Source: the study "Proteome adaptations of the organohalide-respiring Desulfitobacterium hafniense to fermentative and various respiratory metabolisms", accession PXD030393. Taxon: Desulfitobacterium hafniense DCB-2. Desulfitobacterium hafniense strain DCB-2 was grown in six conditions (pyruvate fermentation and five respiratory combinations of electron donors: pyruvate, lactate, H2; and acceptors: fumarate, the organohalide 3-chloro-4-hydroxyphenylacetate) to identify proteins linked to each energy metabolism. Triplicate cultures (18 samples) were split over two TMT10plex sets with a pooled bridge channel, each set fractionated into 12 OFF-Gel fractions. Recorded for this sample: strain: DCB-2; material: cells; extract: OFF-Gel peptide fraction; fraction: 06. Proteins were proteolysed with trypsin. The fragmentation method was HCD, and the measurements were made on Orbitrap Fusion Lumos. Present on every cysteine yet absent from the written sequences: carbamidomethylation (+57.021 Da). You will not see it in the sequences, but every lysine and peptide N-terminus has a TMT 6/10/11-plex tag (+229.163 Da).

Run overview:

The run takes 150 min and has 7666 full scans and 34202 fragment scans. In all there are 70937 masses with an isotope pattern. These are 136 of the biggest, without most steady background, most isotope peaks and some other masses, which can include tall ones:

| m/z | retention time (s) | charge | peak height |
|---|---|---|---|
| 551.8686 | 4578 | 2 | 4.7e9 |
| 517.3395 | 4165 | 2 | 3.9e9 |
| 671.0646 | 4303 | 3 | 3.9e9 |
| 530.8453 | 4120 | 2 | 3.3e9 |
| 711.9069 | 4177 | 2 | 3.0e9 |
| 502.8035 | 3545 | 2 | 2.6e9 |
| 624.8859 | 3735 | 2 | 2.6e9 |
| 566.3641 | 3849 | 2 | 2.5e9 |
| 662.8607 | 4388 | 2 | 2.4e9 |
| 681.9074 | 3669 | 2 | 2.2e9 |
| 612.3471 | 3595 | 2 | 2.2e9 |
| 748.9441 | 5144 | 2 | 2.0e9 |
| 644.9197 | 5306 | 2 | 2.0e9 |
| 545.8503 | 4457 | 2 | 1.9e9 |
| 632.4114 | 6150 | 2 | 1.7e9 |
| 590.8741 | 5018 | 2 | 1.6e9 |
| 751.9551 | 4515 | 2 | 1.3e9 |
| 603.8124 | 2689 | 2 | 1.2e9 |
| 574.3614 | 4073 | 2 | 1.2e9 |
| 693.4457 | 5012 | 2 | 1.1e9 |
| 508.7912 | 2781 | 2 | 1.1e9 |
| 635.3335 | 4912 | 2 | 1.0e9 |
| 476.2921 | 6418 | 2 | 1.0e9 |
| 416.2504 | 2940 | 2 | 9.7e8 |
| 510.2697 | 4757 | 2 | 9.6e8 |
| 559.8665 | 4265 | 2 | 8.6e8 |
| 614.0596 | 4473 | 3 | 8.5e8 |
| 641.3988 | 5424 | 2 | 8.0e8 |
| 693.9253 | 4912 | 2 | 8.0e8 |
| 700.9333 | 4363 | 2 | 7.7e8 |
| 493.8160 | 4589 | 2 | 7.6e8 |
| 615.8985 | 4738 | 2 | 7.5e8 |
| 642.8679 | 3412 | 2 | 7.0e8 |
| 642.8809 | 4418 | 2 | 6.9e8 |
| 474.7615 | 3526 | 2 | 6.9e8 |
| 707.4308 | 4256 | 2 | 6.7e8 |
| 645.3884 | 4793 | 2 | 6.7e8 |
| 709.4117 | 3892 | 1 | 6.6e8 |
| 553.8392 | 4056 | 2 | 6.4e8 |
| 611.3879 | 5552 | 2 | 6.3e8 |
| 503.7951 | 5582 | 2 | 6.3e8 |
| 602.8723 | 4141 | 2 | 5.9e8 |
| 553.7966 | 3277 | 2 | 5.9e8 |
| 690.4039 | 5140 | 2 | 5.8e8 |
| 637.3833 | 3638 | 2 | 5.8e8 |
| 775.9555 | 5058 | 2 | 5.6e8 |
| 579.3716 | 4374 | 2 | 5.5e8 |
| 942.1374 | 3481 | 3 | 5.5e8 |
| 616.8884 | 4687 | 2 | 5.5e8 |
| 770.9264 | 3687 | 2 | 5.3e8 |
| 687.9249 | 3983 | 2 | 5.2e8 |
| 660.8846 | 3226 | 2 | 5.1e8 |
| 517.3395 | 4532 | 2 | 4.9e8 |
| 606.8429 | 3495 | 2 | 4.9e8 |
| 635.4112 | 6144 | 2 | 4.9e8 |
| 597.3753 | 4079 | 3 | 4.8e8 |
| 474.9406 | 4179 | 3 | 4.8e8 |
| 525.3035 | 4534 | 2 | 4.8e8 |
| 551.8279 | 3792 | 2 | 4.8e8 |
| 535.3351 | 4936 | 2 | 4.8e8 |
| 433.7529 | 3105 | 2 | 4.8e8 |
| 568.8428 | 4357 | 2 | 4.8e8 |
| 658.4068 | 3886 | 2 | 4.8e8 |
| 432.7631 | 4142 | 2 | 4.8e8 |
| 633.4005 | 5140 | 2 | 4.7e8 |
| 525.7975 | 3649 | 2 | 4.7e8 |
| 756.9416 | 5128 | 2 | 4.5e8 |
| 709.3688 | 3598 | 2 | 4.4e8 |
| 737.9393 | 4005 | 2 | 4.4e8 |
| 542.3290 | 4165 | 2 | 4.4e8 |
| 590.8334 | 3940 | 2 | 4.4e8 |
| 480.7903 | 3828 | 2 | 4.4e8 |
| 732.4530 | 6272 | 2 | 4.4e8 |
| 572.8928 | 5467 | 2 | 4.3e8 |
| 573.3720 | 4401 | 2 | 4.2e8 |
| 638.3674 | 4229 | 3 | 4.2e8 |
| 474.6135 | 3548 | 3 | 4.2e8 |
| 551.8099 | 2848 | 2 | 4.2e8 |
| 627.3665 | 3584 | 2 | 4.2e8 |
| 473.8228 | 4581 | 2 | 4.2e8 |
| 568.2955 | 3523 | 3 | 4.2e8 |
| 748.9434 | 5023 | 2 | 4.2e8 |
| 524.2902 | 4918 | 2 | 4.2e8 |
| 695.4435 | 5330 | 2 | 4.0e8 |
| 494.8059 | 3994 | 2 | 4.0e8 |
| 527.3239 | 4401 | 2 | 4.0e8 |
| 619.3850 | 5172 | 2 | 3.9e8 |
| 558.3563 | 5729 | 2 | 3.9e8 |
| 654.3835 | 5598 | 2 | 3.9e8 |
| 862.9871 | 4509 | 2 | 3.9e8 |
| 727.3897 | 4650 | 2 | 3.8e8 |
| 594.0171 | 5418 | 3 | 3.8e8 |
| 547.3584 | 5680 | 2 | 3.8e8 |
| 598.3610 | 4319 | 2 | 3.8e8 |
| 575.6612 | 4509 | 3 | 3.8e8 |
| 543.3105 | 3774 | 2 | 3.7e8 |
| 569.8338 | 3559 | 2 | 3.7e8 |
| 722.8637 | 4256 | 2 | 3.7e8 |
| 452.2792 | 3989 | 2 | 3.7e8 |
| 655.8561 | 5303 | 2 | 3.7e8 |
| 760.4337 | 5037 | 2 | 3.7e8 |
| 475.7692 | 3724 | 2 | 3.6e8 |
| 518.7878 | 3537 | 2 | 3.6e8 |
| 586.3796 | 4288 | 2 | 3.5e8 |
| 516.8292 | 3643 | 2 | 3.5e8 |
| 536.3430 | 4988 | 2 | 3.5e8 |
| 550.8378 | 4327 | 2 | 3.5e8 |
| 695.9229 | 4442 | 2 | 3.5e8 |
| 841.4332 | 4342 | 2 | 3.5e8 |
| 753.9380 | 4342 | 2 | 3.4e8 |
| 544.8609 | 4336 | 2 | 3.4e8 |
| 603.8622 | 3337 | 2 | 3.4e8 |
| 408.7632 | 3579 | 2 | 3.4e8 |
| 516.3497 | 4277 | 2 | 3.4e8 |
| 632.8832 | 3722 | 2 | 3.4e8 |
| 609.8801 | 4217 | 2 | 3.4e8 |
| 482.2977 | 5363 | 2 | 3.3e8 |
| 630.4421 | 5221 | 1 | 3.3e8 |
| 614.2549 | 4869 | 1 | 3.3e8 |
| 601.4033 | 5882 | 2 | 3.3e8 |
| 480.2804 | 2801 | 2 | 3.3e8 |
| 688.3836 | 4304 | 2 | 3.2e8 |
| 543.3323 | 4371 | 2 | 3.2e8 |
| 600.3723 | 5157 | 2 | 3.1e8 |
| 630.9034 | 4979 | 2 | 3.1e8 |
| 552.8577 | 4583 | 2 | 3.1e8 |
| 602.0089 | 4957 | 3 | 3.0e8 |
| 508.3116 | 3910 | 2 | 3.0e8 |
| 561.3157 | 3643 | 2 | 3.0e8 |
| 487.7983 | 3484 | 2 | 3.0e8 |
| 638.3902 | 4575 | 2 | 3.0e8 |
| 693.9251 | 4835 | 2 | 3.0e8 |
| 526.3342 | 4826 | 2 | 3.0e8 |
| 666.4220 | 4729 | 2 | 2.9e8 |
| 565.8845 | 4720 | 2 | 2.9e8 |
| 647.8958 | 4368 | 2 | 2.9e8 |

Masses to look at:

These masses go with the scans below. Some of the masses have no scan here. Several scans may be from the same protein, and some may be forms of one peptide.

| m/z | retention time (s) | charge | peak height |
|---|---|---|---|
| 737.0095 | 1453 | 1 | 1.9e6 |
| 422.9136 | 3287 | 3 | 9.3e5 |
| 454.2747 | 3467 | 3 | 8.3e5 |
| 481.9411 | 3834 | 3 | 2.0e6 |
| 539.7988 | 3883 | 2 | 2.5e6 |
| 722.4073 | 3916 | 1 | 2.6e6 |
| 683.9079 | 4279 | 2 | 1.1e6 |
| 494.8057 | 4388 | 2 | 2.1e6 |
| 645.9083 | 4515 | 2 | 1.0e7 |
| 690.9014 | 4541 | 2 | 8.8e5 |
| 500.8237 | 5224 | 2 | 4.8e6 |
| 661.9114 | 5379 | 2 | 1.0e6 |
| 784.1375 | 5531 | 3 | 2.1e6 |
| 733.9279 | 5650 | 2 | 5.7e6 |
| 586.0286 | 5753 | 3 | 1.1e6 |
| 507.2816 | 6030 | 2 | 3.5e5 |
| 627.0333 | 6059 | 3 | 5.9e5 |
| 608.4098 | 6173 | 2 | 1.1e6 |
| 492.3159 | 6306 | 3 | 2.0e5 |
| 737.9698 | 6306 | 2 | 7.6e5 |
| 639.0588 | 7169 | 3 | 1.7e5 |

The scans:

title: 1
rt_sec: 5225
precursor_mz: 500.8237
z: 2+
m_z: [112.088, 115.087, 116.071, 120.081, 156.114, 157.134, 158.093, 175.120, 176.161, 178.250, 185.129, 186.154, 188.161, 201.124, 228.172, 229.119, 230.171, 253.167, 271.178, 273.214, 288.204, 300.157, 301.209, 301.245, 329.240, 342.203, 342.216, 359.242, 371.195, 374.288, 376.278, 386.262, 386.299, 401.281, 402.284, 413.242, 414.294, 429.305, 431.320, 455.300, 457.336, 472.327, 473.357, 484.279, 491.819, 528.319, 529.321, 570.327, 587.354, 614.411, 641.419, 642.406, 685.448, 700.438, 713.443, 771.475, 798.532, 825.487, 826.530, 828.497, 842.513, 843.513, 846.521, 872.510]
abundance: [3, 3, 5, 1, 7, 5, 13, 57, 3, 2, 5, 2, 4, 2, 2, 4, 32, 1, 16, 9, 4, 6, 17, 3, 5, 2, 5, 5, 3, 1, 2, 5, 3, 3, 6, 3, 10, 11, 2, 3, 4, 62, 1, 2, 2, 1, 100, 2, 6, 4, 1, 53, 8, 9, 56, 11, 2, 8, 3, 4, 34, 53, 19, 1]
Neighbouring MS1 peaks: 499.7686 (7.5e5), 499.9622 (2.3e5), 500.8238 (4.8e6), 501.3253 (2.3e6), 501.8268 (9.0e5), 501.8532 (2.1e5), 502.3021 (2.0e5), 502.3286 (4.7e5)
Peak labels:
175.120 y_1
288.204 y_2
359.242 y_3
472.327 y_4
587.354 y_5
700.438 y_6
301.209 b_1
414.294 b_2
529.321 b_3
642.406 b_4
713.443 b_5
826.530 b_6
158.093 y_1-NH3
271.178 y_2-NH3
342.216 y_3-NH3
455.300 y_4-NH3
570.327 y_5-NH3
273.214 a_1
386.299 a_2
614.411 a_4
685.448 a_5
798.532 a_6
491.819 p-H2O(2+)
157.134 int(LA-CO)
185.129 int(LA)
201.124 int(LD-CO)
229.119 int(LD)
300.157 int(DLA)
342.203 int(LDL)
413.242 int(LDLA)
112.088 immonium R-NH3
230.171 intact tag
First choice: ALDLALR
Probability: 95%
Could also be: none close

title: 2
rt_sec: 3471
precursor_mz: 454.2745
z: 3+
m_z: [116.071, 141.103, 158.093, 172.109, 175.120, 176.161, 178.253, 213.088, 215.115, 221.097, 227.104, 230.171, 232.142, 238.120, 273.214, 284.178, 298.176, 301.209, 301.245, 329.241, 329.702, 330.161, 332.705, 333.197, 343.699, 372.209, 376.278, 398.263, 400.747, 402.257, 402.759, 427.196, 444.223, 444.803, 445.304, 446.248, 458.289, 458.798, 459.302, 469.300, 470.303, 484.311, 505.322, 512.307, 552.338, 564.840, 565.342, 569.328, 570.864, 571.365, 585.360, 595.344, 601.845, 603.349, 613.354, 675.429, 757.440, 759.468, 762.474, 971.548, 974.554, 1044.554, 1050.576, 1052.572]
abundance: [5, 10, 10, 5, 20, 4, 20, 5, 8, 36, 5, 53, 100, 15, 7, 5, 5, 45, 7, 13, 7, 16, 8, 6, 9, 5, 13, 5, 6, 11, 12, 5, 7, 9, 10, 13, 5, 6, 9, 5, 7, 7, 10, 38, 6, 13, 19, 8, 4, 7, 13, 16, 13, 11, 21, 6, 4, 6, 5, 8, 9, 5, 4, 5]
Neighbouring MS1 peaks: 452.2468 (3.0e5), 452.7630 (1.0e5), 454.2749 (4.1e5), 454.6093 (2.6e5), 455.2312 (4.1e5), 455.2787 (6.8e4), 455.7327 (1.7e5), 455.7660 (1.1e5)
Peak labels:
175.120 y_1
232.142 y_2
444.223 y_4
446.248 b_2
402.257 b_3(2+)
458.798 b_4(2+)
564.840 b_6(2+)
158.093 y_1-NH3
215.115 y_2-NH3
427.196 y_4-NH3
230.171 intact tag
402.759 b_3(2+) 13C
459.302 b_4(2+) 13C
565.342 b_6(2+) 13C
First choice: TDKLPDGR via the M+1 peak
Probability: 99%
Could also be: none close

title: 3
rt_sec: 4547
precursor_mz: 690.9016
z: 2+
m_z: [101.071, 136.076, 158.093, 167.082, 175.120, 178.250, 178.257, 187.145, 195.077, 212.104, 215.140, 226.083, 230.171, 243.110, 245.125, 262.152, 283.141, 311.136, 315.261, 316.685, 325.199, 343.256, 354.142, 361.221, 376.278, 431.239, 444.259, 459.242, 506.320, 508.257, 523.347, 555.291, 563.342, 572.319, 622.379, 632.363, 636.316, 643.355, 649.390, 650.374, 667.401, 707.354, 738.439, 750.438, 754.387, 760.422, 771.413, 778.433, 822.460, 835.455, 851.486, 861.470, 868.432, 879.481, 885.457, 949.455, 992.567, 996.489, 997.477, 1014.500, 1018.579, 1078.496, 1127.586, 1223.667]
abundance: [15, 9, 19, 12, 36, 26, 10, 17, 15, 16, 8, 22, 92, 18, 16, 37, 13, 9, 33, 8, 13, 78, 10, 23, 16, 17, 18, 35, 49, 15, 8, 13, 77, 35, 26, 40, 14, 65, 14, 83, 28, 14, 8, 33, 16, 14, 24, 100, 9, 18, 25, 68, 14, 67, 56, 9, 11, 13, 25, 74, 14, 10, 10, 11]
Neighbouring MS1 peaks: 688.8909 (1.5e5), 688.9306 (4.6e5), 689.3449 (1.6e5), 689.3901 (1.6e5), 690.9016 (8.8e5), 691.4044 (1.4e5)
Peak labels:
376.278 y_1
523.347 y_2
738.439 y_4
459.242 b_2
506.320 y_2-NH3
230.171 intact tag
First choice: NDIATNFK
Probability: 80%
Could also be: something unlisted (prob. 20%)

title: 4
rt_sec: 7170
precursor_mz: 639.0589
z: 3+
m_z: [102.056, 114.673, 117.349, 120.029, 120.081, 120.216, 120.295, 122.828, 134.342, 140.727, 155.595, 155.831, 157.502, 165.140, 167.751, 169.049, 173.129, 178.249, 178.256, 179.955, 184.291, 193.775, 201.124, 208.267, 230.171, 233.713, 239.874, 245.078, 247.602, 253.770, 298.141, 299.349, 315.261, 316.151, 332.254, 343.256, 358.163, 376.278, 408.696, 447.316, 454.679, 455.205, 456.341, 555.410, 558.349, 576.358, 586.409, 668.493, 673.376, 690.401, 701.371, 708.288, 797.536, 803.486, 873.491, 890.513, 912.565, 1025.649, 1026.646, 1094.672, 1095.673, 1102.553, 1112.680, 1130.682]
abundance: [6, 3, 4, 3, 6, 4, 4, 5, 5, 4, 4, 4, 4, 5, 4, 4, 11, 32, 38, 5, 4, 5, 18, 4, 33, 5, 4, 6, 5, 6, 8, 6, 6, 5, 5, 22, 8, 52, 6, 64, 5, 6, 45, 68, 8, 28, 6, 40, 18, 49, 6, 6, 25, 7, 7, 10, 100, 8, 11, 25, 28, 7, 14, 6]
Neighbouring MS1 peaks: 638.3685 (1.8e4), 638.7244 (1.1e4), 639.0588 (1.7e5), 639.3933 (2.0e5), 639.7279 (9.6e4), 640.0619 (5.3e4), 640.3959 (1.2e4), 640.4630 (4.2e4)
Peak labels:
376.278 y_1
447.316 y_2
576.358 y_3
690.401 y_4
803.486 y_5
890.513 y_6
343.256 b_1
456.341 b_2
555.410 b_3
668.493 b_4
797.536 b_5
912.565 b_6
1025.649 b_7
1112.680 b_8
558.349 y_3-H2O
673.376 y_4-NH3
873.491 y_6-NH3
1094.672 b_8-H2O
315.261 a_1
173.129 int(LS-CO)
201.124 int(LS)
245.078 int(ED)
298.141 int(DLS-H2O)
316.151 int(DLS)
358.163 int(LED)
102.056 immonium E
230.171 intact tag
1026.646 b_7 13C
1095.673 b_8-H2O 13C
First choice: LIVLEDLSLNEAK
Probability: 99%
Could also be: none close

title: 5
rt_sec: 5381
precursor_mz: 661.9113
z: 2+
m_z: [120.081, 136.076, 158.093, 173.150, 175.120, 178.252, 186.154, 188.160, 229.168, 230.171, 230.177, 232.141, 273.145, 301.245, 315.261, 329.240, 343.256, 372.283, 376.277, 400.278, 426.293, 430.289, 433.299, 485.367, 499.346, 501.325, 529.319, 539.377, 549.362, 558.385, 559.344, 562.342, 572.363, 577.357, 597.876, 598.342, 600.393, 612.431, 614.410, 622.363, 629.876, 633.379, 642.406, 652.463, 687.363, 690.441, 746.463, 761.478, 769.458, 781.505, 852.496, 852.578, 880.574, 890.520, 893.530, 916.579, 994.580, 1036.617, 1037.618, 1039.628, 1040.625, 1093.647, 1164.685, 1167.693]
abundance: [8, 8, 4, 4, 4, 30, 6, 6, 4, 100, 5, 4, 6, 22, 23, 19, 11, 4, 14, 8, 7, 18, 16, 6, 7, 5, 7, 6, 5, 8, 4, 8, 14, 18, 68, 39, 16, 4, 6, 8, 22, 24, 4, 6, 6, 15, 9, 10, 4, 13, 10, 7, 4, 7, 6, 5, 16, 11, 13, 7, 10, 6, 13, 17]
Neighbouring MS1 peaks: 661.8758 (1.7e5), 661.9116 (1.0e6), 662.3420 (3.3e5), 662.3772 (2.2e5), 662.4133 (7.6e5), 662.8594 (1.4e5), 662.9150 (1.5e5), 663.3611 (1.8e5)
Peak labels:
376.277 y_1
433.299 y_2
562.342 y_3
633.379 y_4
746.463 y_5
893.530 y_6
994.580 y_7
329.240 b_1
430.289 b_2
577.357 b_3
690.441 b_4
761.478 b_5
890.520 b_6
559.344 b_3-H2O
301.245 a_1
549.362 a_3
120.081 immonium F
230.171 intact tag
First choice: VTFLAEGK
Probability: 99%
Could also be: none close

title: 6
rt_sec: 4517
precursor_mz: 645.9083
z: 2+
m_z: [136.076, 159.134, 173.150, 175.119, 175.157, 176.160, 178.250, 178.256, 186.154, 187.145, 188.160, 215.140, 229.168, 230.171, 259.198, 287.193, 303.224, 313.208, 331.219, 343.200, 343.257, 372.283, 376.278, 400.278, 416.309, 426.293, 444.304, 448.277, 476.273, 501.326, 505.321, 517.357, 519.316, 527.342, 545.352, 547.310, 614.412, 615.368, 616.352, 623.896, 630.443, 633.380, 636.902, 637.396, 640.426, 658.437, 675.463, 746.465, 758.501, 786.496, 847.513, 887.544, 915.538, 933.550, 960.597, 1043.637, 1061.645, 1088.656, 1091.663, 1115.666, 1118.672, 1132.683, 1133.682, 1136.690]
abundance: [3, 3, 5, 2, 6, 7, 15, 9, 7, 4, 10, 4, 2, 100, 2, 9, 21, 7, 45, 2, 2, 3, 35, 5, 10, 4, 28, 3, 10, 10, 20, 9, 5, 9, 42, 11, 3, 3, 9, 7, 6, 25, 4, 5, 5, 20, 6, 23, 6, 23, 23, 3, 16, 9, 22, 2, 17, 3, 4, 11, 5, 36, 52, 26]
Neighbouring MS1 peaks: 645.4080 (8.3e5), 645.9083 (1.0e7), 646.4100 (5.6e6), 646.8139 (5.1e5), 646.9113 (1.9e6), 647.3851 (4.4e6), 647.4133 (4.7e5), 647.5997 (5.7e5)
Peak labels:
376.278 y_1
505.321 y_2
633.380 y_3
746.465 y_4
847.513 y_5
960.597 y_6
331.219 b_1
444.304 b_2
545.352 b_3
658.437 b_4
786.496 b_5
915.538 b_6
615.368 y_3-H2O
616.352 y_3-NH3
426.293 b_2-H2O
527.342 b_3-H2O
640.426 b_4-H2O
303.224 a_1
416.309 a_2
517.357 a_3
630.443 a_4
758.501 a_5
887.544 a_6
636.902 p-H2O(2+)
637.396 p-NH3(2+)
187.145 int(LT-CO)
215.140 int(LT)
343.200 int(TLQ)
230.171 intact tag
First choice: TLTLQEK
Probability: 99%
Could also be: none close

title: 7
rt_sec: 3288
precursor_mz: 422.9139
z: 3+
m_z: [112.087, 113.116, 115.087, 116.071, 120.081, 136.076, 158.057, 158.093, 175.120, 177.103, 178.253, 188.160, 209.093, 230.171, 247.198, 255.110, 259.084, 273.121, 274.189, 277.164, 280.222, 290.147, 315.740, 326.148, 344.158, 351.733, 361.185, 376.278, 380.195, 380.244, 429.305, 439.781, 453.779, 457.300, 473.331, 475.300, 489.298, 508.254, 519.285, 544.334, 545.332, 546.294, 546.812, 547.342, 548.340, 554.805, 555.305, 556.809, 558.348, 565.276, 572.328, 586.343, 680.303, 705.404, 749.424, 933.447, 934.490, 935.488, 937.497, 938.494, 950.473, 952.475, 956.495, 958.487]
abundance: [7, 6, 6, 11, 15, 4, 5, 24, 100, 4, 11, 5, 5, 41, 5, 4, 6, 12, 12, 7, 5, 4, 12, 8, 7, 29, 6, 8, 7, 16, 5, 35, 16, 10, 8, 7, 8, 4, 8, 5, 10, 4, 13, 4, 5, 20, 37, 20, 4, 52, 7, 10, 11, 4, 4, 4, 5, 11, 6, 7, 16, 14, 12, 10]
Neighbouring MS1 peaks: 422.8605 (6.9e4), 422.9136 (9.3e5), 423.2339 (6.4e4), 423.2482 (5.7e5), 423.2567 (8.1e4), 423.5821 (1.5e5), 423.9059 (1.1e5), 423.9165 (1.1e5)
Peak labels:
175.120 y_1
290.147 y_2
361.185 y_3
508.254 y_4
565.276 y_5
680.303 y_6
351.733 b_2(2+)
380.244 b_3(2+)
453.779 b_4(2+)
489.298 b_5(2+)
546.812 b_6(2+)
158.093 y_1-NH3
273.121 y_2-NH3
344.158 y_3-NH3
112.087 immonium R-NH3
120.081 immonium F
230.171 intact tag
First choice: KDGFADR
Probability: 99%
Could also be: none close

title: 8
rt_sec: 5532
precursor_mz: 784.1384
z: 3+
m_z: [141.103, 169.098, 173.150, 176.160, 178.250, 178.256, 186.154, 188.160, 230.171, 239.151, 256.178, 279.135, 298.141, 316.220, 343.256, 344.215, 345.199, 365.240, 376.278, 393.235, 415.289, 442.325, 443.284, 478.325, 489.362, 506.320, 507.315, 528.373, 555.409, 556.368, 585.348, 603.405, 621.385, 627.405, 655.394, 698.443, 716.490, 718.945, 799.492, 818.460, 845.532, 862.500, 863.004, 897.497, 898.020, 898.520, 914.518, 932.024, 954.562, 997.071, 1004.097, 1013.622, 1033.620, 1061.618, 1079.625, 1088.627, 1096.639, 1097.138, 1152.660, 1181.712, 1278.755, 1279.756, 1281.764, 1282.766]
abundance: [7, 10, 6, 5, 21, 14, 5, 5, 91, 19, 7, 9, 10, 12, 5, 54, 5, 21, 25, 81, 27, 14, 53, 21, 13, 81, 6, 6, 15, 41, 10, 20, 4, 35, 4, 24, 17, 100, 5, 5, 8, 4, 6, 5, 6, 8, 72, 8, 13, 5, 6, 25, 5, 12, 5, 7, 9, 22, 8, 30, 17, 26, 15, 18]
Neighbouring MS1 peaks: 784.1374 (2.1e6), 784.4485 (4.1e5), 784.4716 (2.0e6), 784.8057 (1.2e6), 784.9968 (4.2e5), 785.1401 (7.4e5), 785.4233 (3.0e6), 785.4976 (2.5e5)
Peak labels:
376.278 y_1
489.362 y_2
603.405 y_3
716.490 y_4
845.532 y_5
1013.622 y_7
507.315 y_7(2+)
1181.712 y_9
718.945 y_11(2+)
862.500 y_14(2+)
898.020 y_15(2+)
954.562 y_16(2+)
1004.097 y_17(2+)
344.215 b_1
443.284 b_2
556.368 b_3
627.405 b_4
698.443 b_5
799.492 b_6
914.518 b_7
585.348 b_9(2+)
897.497 b_7-NH3
1152.660 b_9-NH3
316.220 a_1
415.289 a_2
528.373 a_3
141.103 int(PA-CO)
169.098 int(PA)
256.178 int(VR)
298.141 int(PAE)
230.171 intact tag
863.004 y_14(2+) 13C
898.520 y_15(2+) 13C
First choice: NVLAATDVRPAPAELNLK
Probability: 99%
Could also be: none close

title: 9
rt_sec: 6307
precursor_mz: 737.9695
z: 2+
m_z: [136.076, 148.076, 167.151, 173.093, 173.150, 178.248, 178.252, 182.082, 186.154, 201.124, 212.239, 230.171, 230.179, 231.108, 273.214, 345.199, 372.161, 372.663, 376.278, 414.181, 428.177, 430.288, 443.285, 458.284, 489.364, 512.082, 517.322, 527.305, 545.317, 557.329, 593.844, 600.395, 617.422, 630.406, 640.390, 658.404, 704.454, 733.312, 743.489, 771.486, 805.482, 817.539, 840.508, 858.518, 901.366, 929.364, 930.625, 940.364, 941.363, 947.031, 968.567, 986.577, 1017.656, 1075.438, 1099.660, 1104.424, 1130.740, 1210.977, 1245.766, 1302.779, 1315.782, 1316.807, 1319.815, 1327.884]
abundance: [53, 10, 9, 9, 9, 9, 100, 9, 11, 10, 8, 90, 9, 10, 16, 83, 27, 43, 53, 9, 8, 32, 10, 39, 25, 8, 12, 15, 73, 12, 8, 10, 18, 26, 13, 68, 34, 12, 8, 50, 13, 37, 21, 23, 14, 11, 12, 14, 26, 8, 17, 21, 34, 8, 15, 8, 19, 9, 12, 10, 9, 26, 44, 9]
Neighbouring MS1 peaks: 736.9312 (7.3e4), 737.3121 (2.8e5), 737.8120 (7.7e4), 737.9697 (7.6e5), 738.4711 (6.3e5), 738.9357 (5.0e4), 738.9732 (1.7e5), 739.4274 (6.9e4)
Peak labels:
376.278 y_1
489.364 y_2
617.422 y_3
704.454 y_4
817.539 y_5
930.625 y_6
1017.656 y_7
1130.740 y_8
345.199 b_1
458.284 b_2
545.317 b_3
658.404 b_4
771.486 b_5
858.518 b_6
986.577 b_7
1099.660 b_8
600.395 y_3-NH3
527.305 b_3-H2O
640.390 b_4-H2O
840.508 b_6-H2O
968.567 b_7-H2O
430.288 a_2
517.322 a_3
630.406 a_4
743.489 a_5
201.124 int(IS)
230.171 intact tag
First choice: DISLLSQLK
Probability: 99%
Could also be: none close

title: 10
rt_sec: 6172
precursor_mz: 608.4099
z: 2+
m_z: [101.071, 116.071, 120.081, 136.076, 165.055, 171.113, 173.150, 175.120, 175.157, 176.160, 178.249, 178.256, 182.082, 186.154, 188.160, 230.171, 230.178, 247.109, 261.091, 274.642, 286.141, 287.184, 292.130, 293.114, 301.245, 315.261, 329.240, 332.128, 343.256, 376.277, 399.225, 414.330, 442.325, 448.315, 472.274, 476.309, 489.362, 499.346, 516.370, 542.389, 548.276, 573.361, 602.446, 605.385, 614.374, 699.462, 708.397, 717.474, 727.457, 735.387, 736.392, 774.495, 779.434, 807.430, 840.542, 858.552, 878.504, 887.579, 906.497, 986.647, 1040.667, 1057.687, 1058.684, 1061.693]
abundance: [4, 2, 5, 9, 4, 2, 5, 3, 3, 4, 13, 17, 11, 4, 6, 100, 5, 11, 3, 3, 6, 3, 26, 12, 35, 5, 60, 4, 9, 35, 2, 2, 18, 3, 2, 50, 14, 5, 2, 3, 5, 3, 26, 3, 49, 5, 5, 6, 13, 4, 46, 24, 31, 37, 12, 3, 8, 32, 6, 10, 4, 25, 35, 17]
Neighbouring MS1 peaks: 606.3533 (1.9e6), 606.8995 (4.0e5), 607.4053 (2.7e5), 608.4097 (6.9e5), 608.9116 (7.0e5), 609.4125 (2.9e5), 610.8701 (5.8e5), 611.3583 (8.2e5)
Peak labels:
376.277 y_1
489.362 y_2
602.446 y_3
717.474 y_4
774.495 y_5
887.579 y_6
329.240 b_1
442.325 b_2
499.346 b_3
614.374 b_4
727.457 b_5
840.542 b_6
699.462 y_4-H2O
301.245 a_1
414.330 a_2
286.141 int(LGD)
399.225 int(LGDL)
230.171 intact tag
First choice: VLGDLLK
Probability: 99%
Could also be: none close

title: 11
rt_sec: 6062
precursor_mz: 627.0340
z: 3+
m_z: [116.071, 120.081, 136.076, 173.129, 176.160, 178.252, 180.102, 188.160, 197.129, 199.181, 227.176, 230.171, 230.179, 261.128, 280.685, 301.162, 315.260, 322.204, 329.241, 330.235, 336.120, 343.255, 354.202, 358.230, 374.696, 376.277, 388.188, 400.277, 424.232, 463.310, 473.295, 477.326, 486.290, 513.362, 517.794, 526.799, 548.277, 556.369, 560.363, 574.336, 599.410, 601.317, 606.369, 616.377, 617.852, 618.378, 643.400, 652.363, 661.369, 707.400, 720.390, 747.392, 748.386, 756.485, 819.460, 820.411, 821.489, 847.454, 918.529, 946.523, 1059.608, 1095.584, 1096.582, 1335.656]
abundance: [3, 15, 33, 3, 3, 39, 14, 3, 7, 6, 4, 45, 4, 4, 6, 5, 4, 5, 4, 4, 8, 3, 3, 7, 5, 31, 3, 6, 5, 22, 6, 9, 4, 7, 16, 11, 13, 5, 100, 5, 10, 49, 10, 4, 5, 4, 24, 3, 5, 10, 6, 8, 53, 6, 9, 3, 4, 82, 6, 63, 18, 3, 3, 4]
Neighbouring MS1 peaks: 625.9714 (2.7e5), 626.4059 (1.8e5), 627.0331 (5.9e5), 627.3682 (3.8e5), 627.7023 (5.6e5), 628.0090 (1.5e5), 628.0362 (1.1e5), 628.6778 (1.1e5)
Peak labels:
376.277 y_1
463.310 y_2
560.363 y_3
280.685 y_3(2+)
707.400 y_4
354.202 y_4(2+)
358.230 b_1
486.290 b_2
601.317 b_3
748.386 b_4
847.454 b_5
946.523 b_6
1059.608 b_7
643.400 y_4-CH4SO
322.204 y_4-CH4SO(2+)
756.485 y_5-CH4SO
330.235 a_1
720.390 a_4
819.460 a_5
918.529 a_6
199.181 int(LI-CO)
227.176 int(LI)
261.128 int(IM(ox))
120.081 immonium F
230.171 intact tag
First choice: QQDFVVLIM(ox)PSK
Probability: 99%
Could also be: none close

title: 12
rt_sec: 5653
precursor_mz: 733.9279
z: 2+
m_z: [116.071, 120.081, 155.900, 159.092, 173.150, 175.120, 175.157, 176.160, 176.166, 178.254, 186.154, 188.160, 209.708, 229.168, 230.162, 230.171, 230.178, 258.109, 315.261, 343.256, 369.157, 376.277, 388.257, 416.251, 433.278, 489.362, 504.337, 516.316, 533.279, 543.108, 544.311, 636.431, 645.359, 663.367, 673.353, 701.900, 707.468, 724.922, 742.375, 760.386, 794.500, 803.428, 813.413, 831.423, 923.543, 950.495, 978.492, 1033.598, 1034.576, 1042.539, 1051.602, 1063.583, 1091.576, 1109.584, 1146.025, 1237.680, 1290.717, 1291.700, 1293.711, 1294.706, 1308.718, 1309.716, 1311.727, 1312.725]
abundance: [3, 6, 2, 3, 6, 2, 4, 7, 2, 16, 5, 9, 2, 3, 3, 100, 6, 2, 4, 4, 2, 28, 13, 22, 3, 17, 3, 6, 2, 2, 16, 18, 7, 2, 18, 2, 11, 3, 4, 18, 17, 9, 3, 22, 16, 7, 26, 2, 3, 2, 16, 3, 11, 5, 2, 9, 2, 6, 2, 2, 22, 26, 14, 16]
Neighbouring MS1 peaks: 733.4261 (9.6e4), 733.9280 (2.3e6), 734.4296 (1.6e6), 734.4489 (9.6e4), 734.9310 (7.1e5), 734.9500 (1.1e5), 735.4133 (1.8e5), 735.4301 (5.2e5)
Peak labels:
376.277 y_1
489.362 y_2
636.431 y_3
707.468 y_4
794.500 y_5
923.543 y_6
1051.602 y_7
416.251 b_1
544.311 b_2
673.353 b_3
760.386 b_4
831.423 b_5
978.492 b_6
1091.576 b_7
1033.598 y_7-H2O
1034.576 y_7-NH3
742.375 b_4-H2O
813.413 b_5-H2O
388.257 a_1
516.316 a_2
645.359 a_3
803.428 a_5
950.495 a_6
1063.583 a_7
724.922 p-H2O(2+)
258.109 int(QE)
120.081 immonium F
159.092 immonium W
230.171 intact tag
First choice: WQESAFLK
Probability: 99%
Could also be: none close

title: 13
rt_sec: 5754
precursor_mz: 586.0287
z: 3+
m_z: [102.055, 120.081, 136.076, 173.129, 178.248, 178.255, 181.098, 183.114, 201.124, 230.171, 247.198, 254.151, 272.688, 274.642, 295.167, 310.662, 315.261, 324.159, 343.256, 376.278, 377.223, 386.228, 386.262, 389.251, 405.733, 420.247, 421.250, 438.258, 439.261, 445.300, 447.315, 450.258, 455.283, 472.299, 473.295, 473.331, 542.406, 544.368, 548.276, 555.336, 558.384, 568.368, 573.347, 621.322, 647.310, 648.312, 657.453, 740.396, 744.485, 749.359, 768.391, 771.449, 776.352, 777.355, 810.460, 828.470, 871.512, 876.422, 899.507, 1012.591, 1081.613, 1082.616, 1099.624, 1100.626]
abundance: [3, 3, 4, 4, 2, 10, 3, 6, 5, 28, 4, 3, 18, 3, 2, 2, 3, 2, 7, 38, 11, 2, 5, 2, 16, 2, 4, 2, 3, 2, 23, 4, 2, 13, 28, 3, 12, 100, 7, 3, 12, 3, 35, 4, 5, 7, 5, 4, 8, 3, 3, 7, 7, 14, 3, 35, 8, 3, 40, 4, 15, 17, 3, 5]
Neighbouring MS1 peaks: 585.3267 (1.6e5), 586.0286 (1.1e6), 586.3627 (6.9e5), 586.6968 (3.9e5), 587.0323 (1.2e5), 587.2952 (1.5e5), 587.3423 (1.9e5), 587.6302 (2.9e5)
Peak labels:
376.278 y_1
447.315 y_2
544.368 y_3
272.688 y_3(2+)
657.453 y_4
744.485 y_5
343.256 b_1
472.299 b_2
573.347 b_3
771.449 b_5
828.470 b_6
899.507 b_7
1012.591 b_8
1099.624 b_9
555.336 b_3-H2O
810.460 b_6-H2O
1081.613 b_9-H2O
315.261 a_1
871.512 a_7
173.129 int(IS-CO)
183.114 int(IS-H2O)
201.124 int(IS)
102.055 immonium E
230.171 intact tag
1082.616 b_9-H2O 13C
First choice: IETPTGAISLPAK
Probability: 99%
Could also be: none close

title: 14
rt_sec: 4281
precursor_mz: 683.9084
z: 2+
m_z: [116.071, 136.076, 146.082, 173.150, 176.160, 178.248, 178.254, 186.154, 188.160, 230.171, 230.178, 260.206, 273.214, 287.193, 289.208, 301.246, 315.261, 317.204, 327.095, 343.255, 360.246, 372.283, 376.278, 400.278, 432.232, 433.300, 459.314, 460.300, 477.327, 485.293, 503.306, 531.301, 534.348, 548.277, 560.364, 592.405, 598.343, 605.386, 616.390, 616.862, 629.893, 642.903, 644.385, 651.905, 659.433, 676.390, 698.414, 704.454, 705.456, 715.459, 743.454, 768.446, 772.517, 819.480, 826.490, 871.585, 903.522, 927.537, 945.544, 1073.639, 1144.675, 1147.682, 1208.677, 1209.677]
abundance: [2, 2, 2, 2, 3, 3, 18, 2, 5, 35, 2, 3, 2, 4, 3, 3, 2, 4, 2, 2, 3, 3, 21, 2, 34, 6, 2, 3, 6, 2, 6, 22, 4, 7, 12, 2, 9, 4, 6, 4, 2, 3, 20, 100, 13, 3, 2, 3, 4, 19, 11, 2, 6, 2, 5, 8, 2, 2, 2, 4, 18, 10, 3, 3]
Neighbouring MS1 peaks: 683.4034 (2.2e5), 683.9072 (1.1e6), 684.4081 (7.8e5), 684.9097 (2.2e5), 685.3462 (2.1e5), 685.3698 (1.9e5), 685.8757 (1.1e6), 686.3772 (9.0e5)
Peak labels:
376.278 y_1
477.327 y_2
317.204 b_1
432.232 b_2
531.301 b_3
644.385 b_4
743.454 b_5
459.314 y_2-H2O
460.300 y_2-NH3
560.364 y_3-CH4SO
659.433 y_4-CH4SO
772.517 y_5-CH4SO
871.585 y_6-CH4SO
826.490 b_6-CH4SO
927.537 b_7-CH4SO
289.208 a_1
503.306 a_3
616.390 a_4
715.459 a_5
651.905 p-CH4SO(2+)
230.171 intact tag
First choice: SDVIVM(ox)TK
Probability: 99%
Could also be: none close

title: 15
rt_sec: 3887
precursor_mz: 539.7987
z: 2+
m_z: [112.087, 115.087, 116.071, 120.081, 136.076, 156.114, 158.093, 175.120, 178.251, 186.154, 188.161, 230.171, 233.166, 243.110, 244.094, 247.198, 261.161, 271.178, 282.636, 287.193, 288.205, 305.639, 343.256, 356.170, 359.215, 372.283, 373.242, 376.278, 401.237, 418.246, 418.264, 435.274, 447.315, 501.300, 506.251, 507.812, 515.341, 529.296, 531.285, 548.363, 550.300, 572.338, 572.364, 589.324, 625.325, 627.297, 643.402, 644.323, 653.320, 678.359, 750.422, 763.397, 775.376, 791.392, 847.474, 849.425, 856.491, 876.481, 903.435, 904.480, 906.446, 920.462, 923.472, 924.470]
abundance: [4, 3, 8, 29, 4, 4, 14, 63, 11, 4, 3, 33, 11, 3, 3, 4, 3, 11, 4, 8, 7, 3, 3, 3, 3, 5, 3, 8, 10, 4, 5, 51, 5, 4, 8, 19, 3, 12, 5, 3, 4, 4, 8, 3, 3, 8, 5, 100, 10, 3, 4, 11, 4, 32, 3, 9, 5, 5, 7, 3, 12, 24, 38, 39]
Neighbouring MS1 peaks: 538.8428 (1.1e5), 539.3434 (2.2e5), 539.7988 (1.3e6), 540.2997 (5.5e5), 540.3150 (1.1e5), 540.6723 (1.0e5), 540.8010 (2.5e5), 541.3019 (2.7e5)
Peak labels:
175.120 y_1
288.205 y_2
435.274 y_3
550.300 y_4
678.359 y_5
287.193 b_1
401.237 b_2
529.296 b_3
644.323 b_4
791.392 b_5
904.480 b_6
158.093 y_1-NH3
271.178 y_2-NH3
418.246 y_3-NH3
775.376 y_6-NH3
627.297 b_4-NH3
373.242 a_2
501.300 a_3
763.397 a_5
876.481 a_6
531.285 p-NH3(2+)
233.166 int(FL-CO)
243.110 int(NQ)
244.094 int(QD)
261.161 int(FL)
112.087 immonium R-NH3
120.081 immonium F
230.171 intact tag
First choice: GNQDFLR
Probability: 99%
Could also be: none close

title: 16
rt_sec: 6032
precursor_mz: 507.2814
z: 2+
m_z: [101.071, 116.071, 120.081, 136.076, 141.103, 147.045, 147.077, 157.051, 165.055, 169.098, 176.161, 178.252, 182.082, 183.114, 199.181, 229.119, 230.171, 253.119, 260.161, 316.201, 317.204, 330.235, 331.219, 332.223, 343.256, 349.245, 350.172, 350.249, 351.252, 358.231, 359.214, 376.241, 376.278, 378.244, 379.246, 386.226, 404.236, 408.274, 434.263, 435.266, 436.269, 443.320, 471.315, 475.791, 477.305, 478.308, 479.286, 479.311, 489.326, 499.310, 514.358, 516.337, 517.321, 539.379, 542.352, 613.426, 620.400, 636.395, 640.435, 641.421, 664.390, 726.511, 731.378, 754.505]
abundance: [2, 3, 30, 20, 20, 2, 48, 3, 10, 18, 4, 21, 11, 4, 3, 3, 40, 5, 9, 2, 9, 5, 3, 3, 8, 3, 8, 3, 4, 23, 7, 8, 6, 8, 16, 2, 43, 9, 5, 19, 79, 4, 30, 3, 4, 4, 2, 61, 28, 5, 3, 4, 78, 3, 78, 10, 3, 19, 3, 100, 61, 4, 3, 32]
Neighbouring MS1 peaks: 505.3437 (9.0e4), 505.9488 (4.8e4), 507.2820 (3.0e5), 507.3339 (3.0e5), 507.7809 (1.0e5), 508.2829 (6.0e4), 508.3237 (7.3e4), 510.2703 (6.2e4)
Peak labels:
182.082 y_1
253.119 y_2
350.172 y_3
317.204 b_1
404.236 b_2
517.321 b_3
664.390 b_4
386.226 b_2-H2O
499.310 b_3-H2O
376.241 a_2
489.326 a_3
636.395 a_4
120.081 immonium F
136.076 immonium Y
230.171 intact tag
First choice: SSIFPAY
Probability: 98%
Could also be: none close

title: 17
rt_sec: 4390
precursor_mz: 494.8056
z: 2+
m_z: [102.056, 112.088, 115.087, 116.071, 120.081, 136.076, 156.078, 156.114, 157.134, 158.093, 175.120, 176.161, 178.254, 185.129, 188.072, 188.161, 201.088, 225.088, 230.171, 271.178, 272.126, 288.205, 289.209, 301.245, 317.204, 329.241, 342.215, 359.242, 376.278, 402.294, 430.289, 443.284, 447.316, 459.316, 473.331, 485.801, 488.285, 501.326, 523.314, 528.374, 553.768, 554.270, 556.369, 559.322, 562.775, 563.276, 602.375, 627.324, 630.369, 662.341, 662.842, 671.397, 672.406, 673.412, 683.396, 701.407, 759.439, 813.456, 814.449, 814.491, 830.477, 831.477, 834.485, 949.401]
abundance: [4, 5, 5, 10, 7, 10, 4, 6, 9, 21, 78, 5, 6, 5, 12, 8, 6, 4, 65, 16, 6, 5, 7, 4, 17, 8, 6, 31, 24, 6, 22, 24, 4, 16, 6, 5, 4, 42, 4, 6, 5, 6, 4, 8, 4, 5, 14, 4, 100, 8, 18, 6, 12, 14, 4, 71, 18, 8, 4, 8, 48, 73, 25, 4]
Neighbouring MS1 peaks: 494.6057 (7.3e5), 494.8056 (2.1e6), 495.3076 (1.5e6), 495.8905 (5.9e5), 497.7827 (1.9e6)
Peak labels:
175.120 y_1
288.205 y_2
359.242 y_3
488.285 y_4
559.322 y_5
672.406 y_6
317.204 b_1
430.289 b_2
501.326 b_3
630.369 b_4
701.407 b_5
814.491 b_6
158.093 y_1-NH3
271.178 y_2-NH3
342.215 y_3-NH3
683.396 b_5-H2O
289.209 a_1
402.294 a_2
473.331 a_3
602.375 a_4
673.412 a_5
485.801 p-H2O(2+)
157.134 int(LA-CO)
185.129 int(LA)
201.088 int(AE)
272.126 int(AEA)
102.056 immonium E
112.088 immonium R-NH3
230.171 intact tag
First choice: SLAEALR
Probability: 99%
Could also be: none close

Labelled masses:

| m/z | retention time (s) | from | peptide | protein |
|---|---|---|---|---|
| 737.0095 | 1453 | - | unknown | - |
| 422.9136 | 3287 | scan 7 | KDGFADR | Carbamoyl-phosphate synthase, large subunit (B8G1P6) |
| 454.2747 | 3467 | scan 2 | TDKLPDGR via the M+1 peak | Uncharacterized protein (B8FRX6) |
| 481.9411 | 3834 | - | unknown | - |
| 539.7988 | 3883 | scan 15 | GNQDFLR | Sigma54 specific transcriptional regulator, Fis family (B8G0V4) |
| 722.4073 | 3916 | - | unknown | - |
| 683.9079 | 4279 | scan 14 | SDVIVM(ox)TK | rplD |
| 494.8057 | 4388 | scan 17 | SLAEALR | hisA |
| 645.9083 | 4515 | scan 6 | TLTLQEK | Glycosyl transferase family 2 (B8FTV3) |
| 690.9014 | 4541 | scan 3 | NDIATNFK (uncertain) | Carbamoyl-phosphate synthase, large subunit (B8G1P6), if the peptide is right |
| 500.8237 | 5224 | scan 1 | ALDLALR | hisA |
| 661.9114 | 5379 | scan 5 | VTFLAEGK | Sigma54 specific transcriptional regulator, Fis family (B8G0V4) |
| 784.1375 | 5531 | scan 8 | NVLAATDVRPAPAELNLK | Acetolactate synthase (B8FU96) |
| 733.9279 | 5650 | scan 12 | WQESAFLK | Glycosyl transferase family 2 (B8FTV3) |
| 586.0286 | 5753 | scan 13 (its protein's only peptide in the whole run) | IETPTGAISLPAK | Molybdopterin oxidoreductase (B8G1C3) (rests on one peptide) |
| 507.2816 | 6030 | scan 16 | SSIFPAY | Inner-membrane translocator (B8FR71) |
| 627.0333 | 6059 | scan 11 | QQDFVVLIM(ox)PSK | Uncharacterized protein (B8FRX6) |
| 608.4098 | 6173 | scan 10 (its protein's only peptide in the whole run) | VLGDLLK | Transcriptional regulator, Crp/Fnr family (B8FRP6) (rests on one peptide) |
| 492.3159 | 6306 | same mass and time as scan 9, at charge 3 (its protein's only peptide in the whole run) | DISLLSQLK | HTH-type transcriptional regulatory protein TyrR (B8G1Q9) (rests on one peptide) |
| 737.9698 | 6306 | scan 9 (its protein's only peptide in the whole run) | DISLLSQLK | HTH-type transcriptional regulatory protein TyrR (B8G1Q9) (rests on one peptide) |
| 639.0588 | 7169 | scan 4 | LIVLEDLSLNEAK | rplD |

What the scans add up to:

- Scans 1 and 17: 2 peptides of 1-(5-phosphoribosyl)-5-[(5-phosphoribosylamino)methylideneamino] imidazole-4-carboxamide isomerase (hisA, B8FP23). These scans cover residues 150-156 and 235-241 of its 250 residues.
- Scans 2 and 11: 2 peptides of Uncharacterized protein (Dhaf_2077, B8FRX6). These scans cover residues 15-26 and 138-145 of its 212 residues.
- Scans 4 and 14: 2 peptides of Large ribosomal subunit protein uL4 (rplD, B8G1W7). These scans cover residues 123-135 and 189-196 of its 207 residues.
- Scans 5 and 15: 2 peptides of Sigma54 specific transcriptional regulator, Fis family (Dhaf_0306, B8G0V4). These scans cover residues 15-22 and 109-115 of its 657 residues.
- Scans 6 and 12: 2 peptides of Glycosyl transferase family 2 (Dhaf_4188, B8FTV3). These scans cover residues 300-306 and 636-643 of its 644 residues.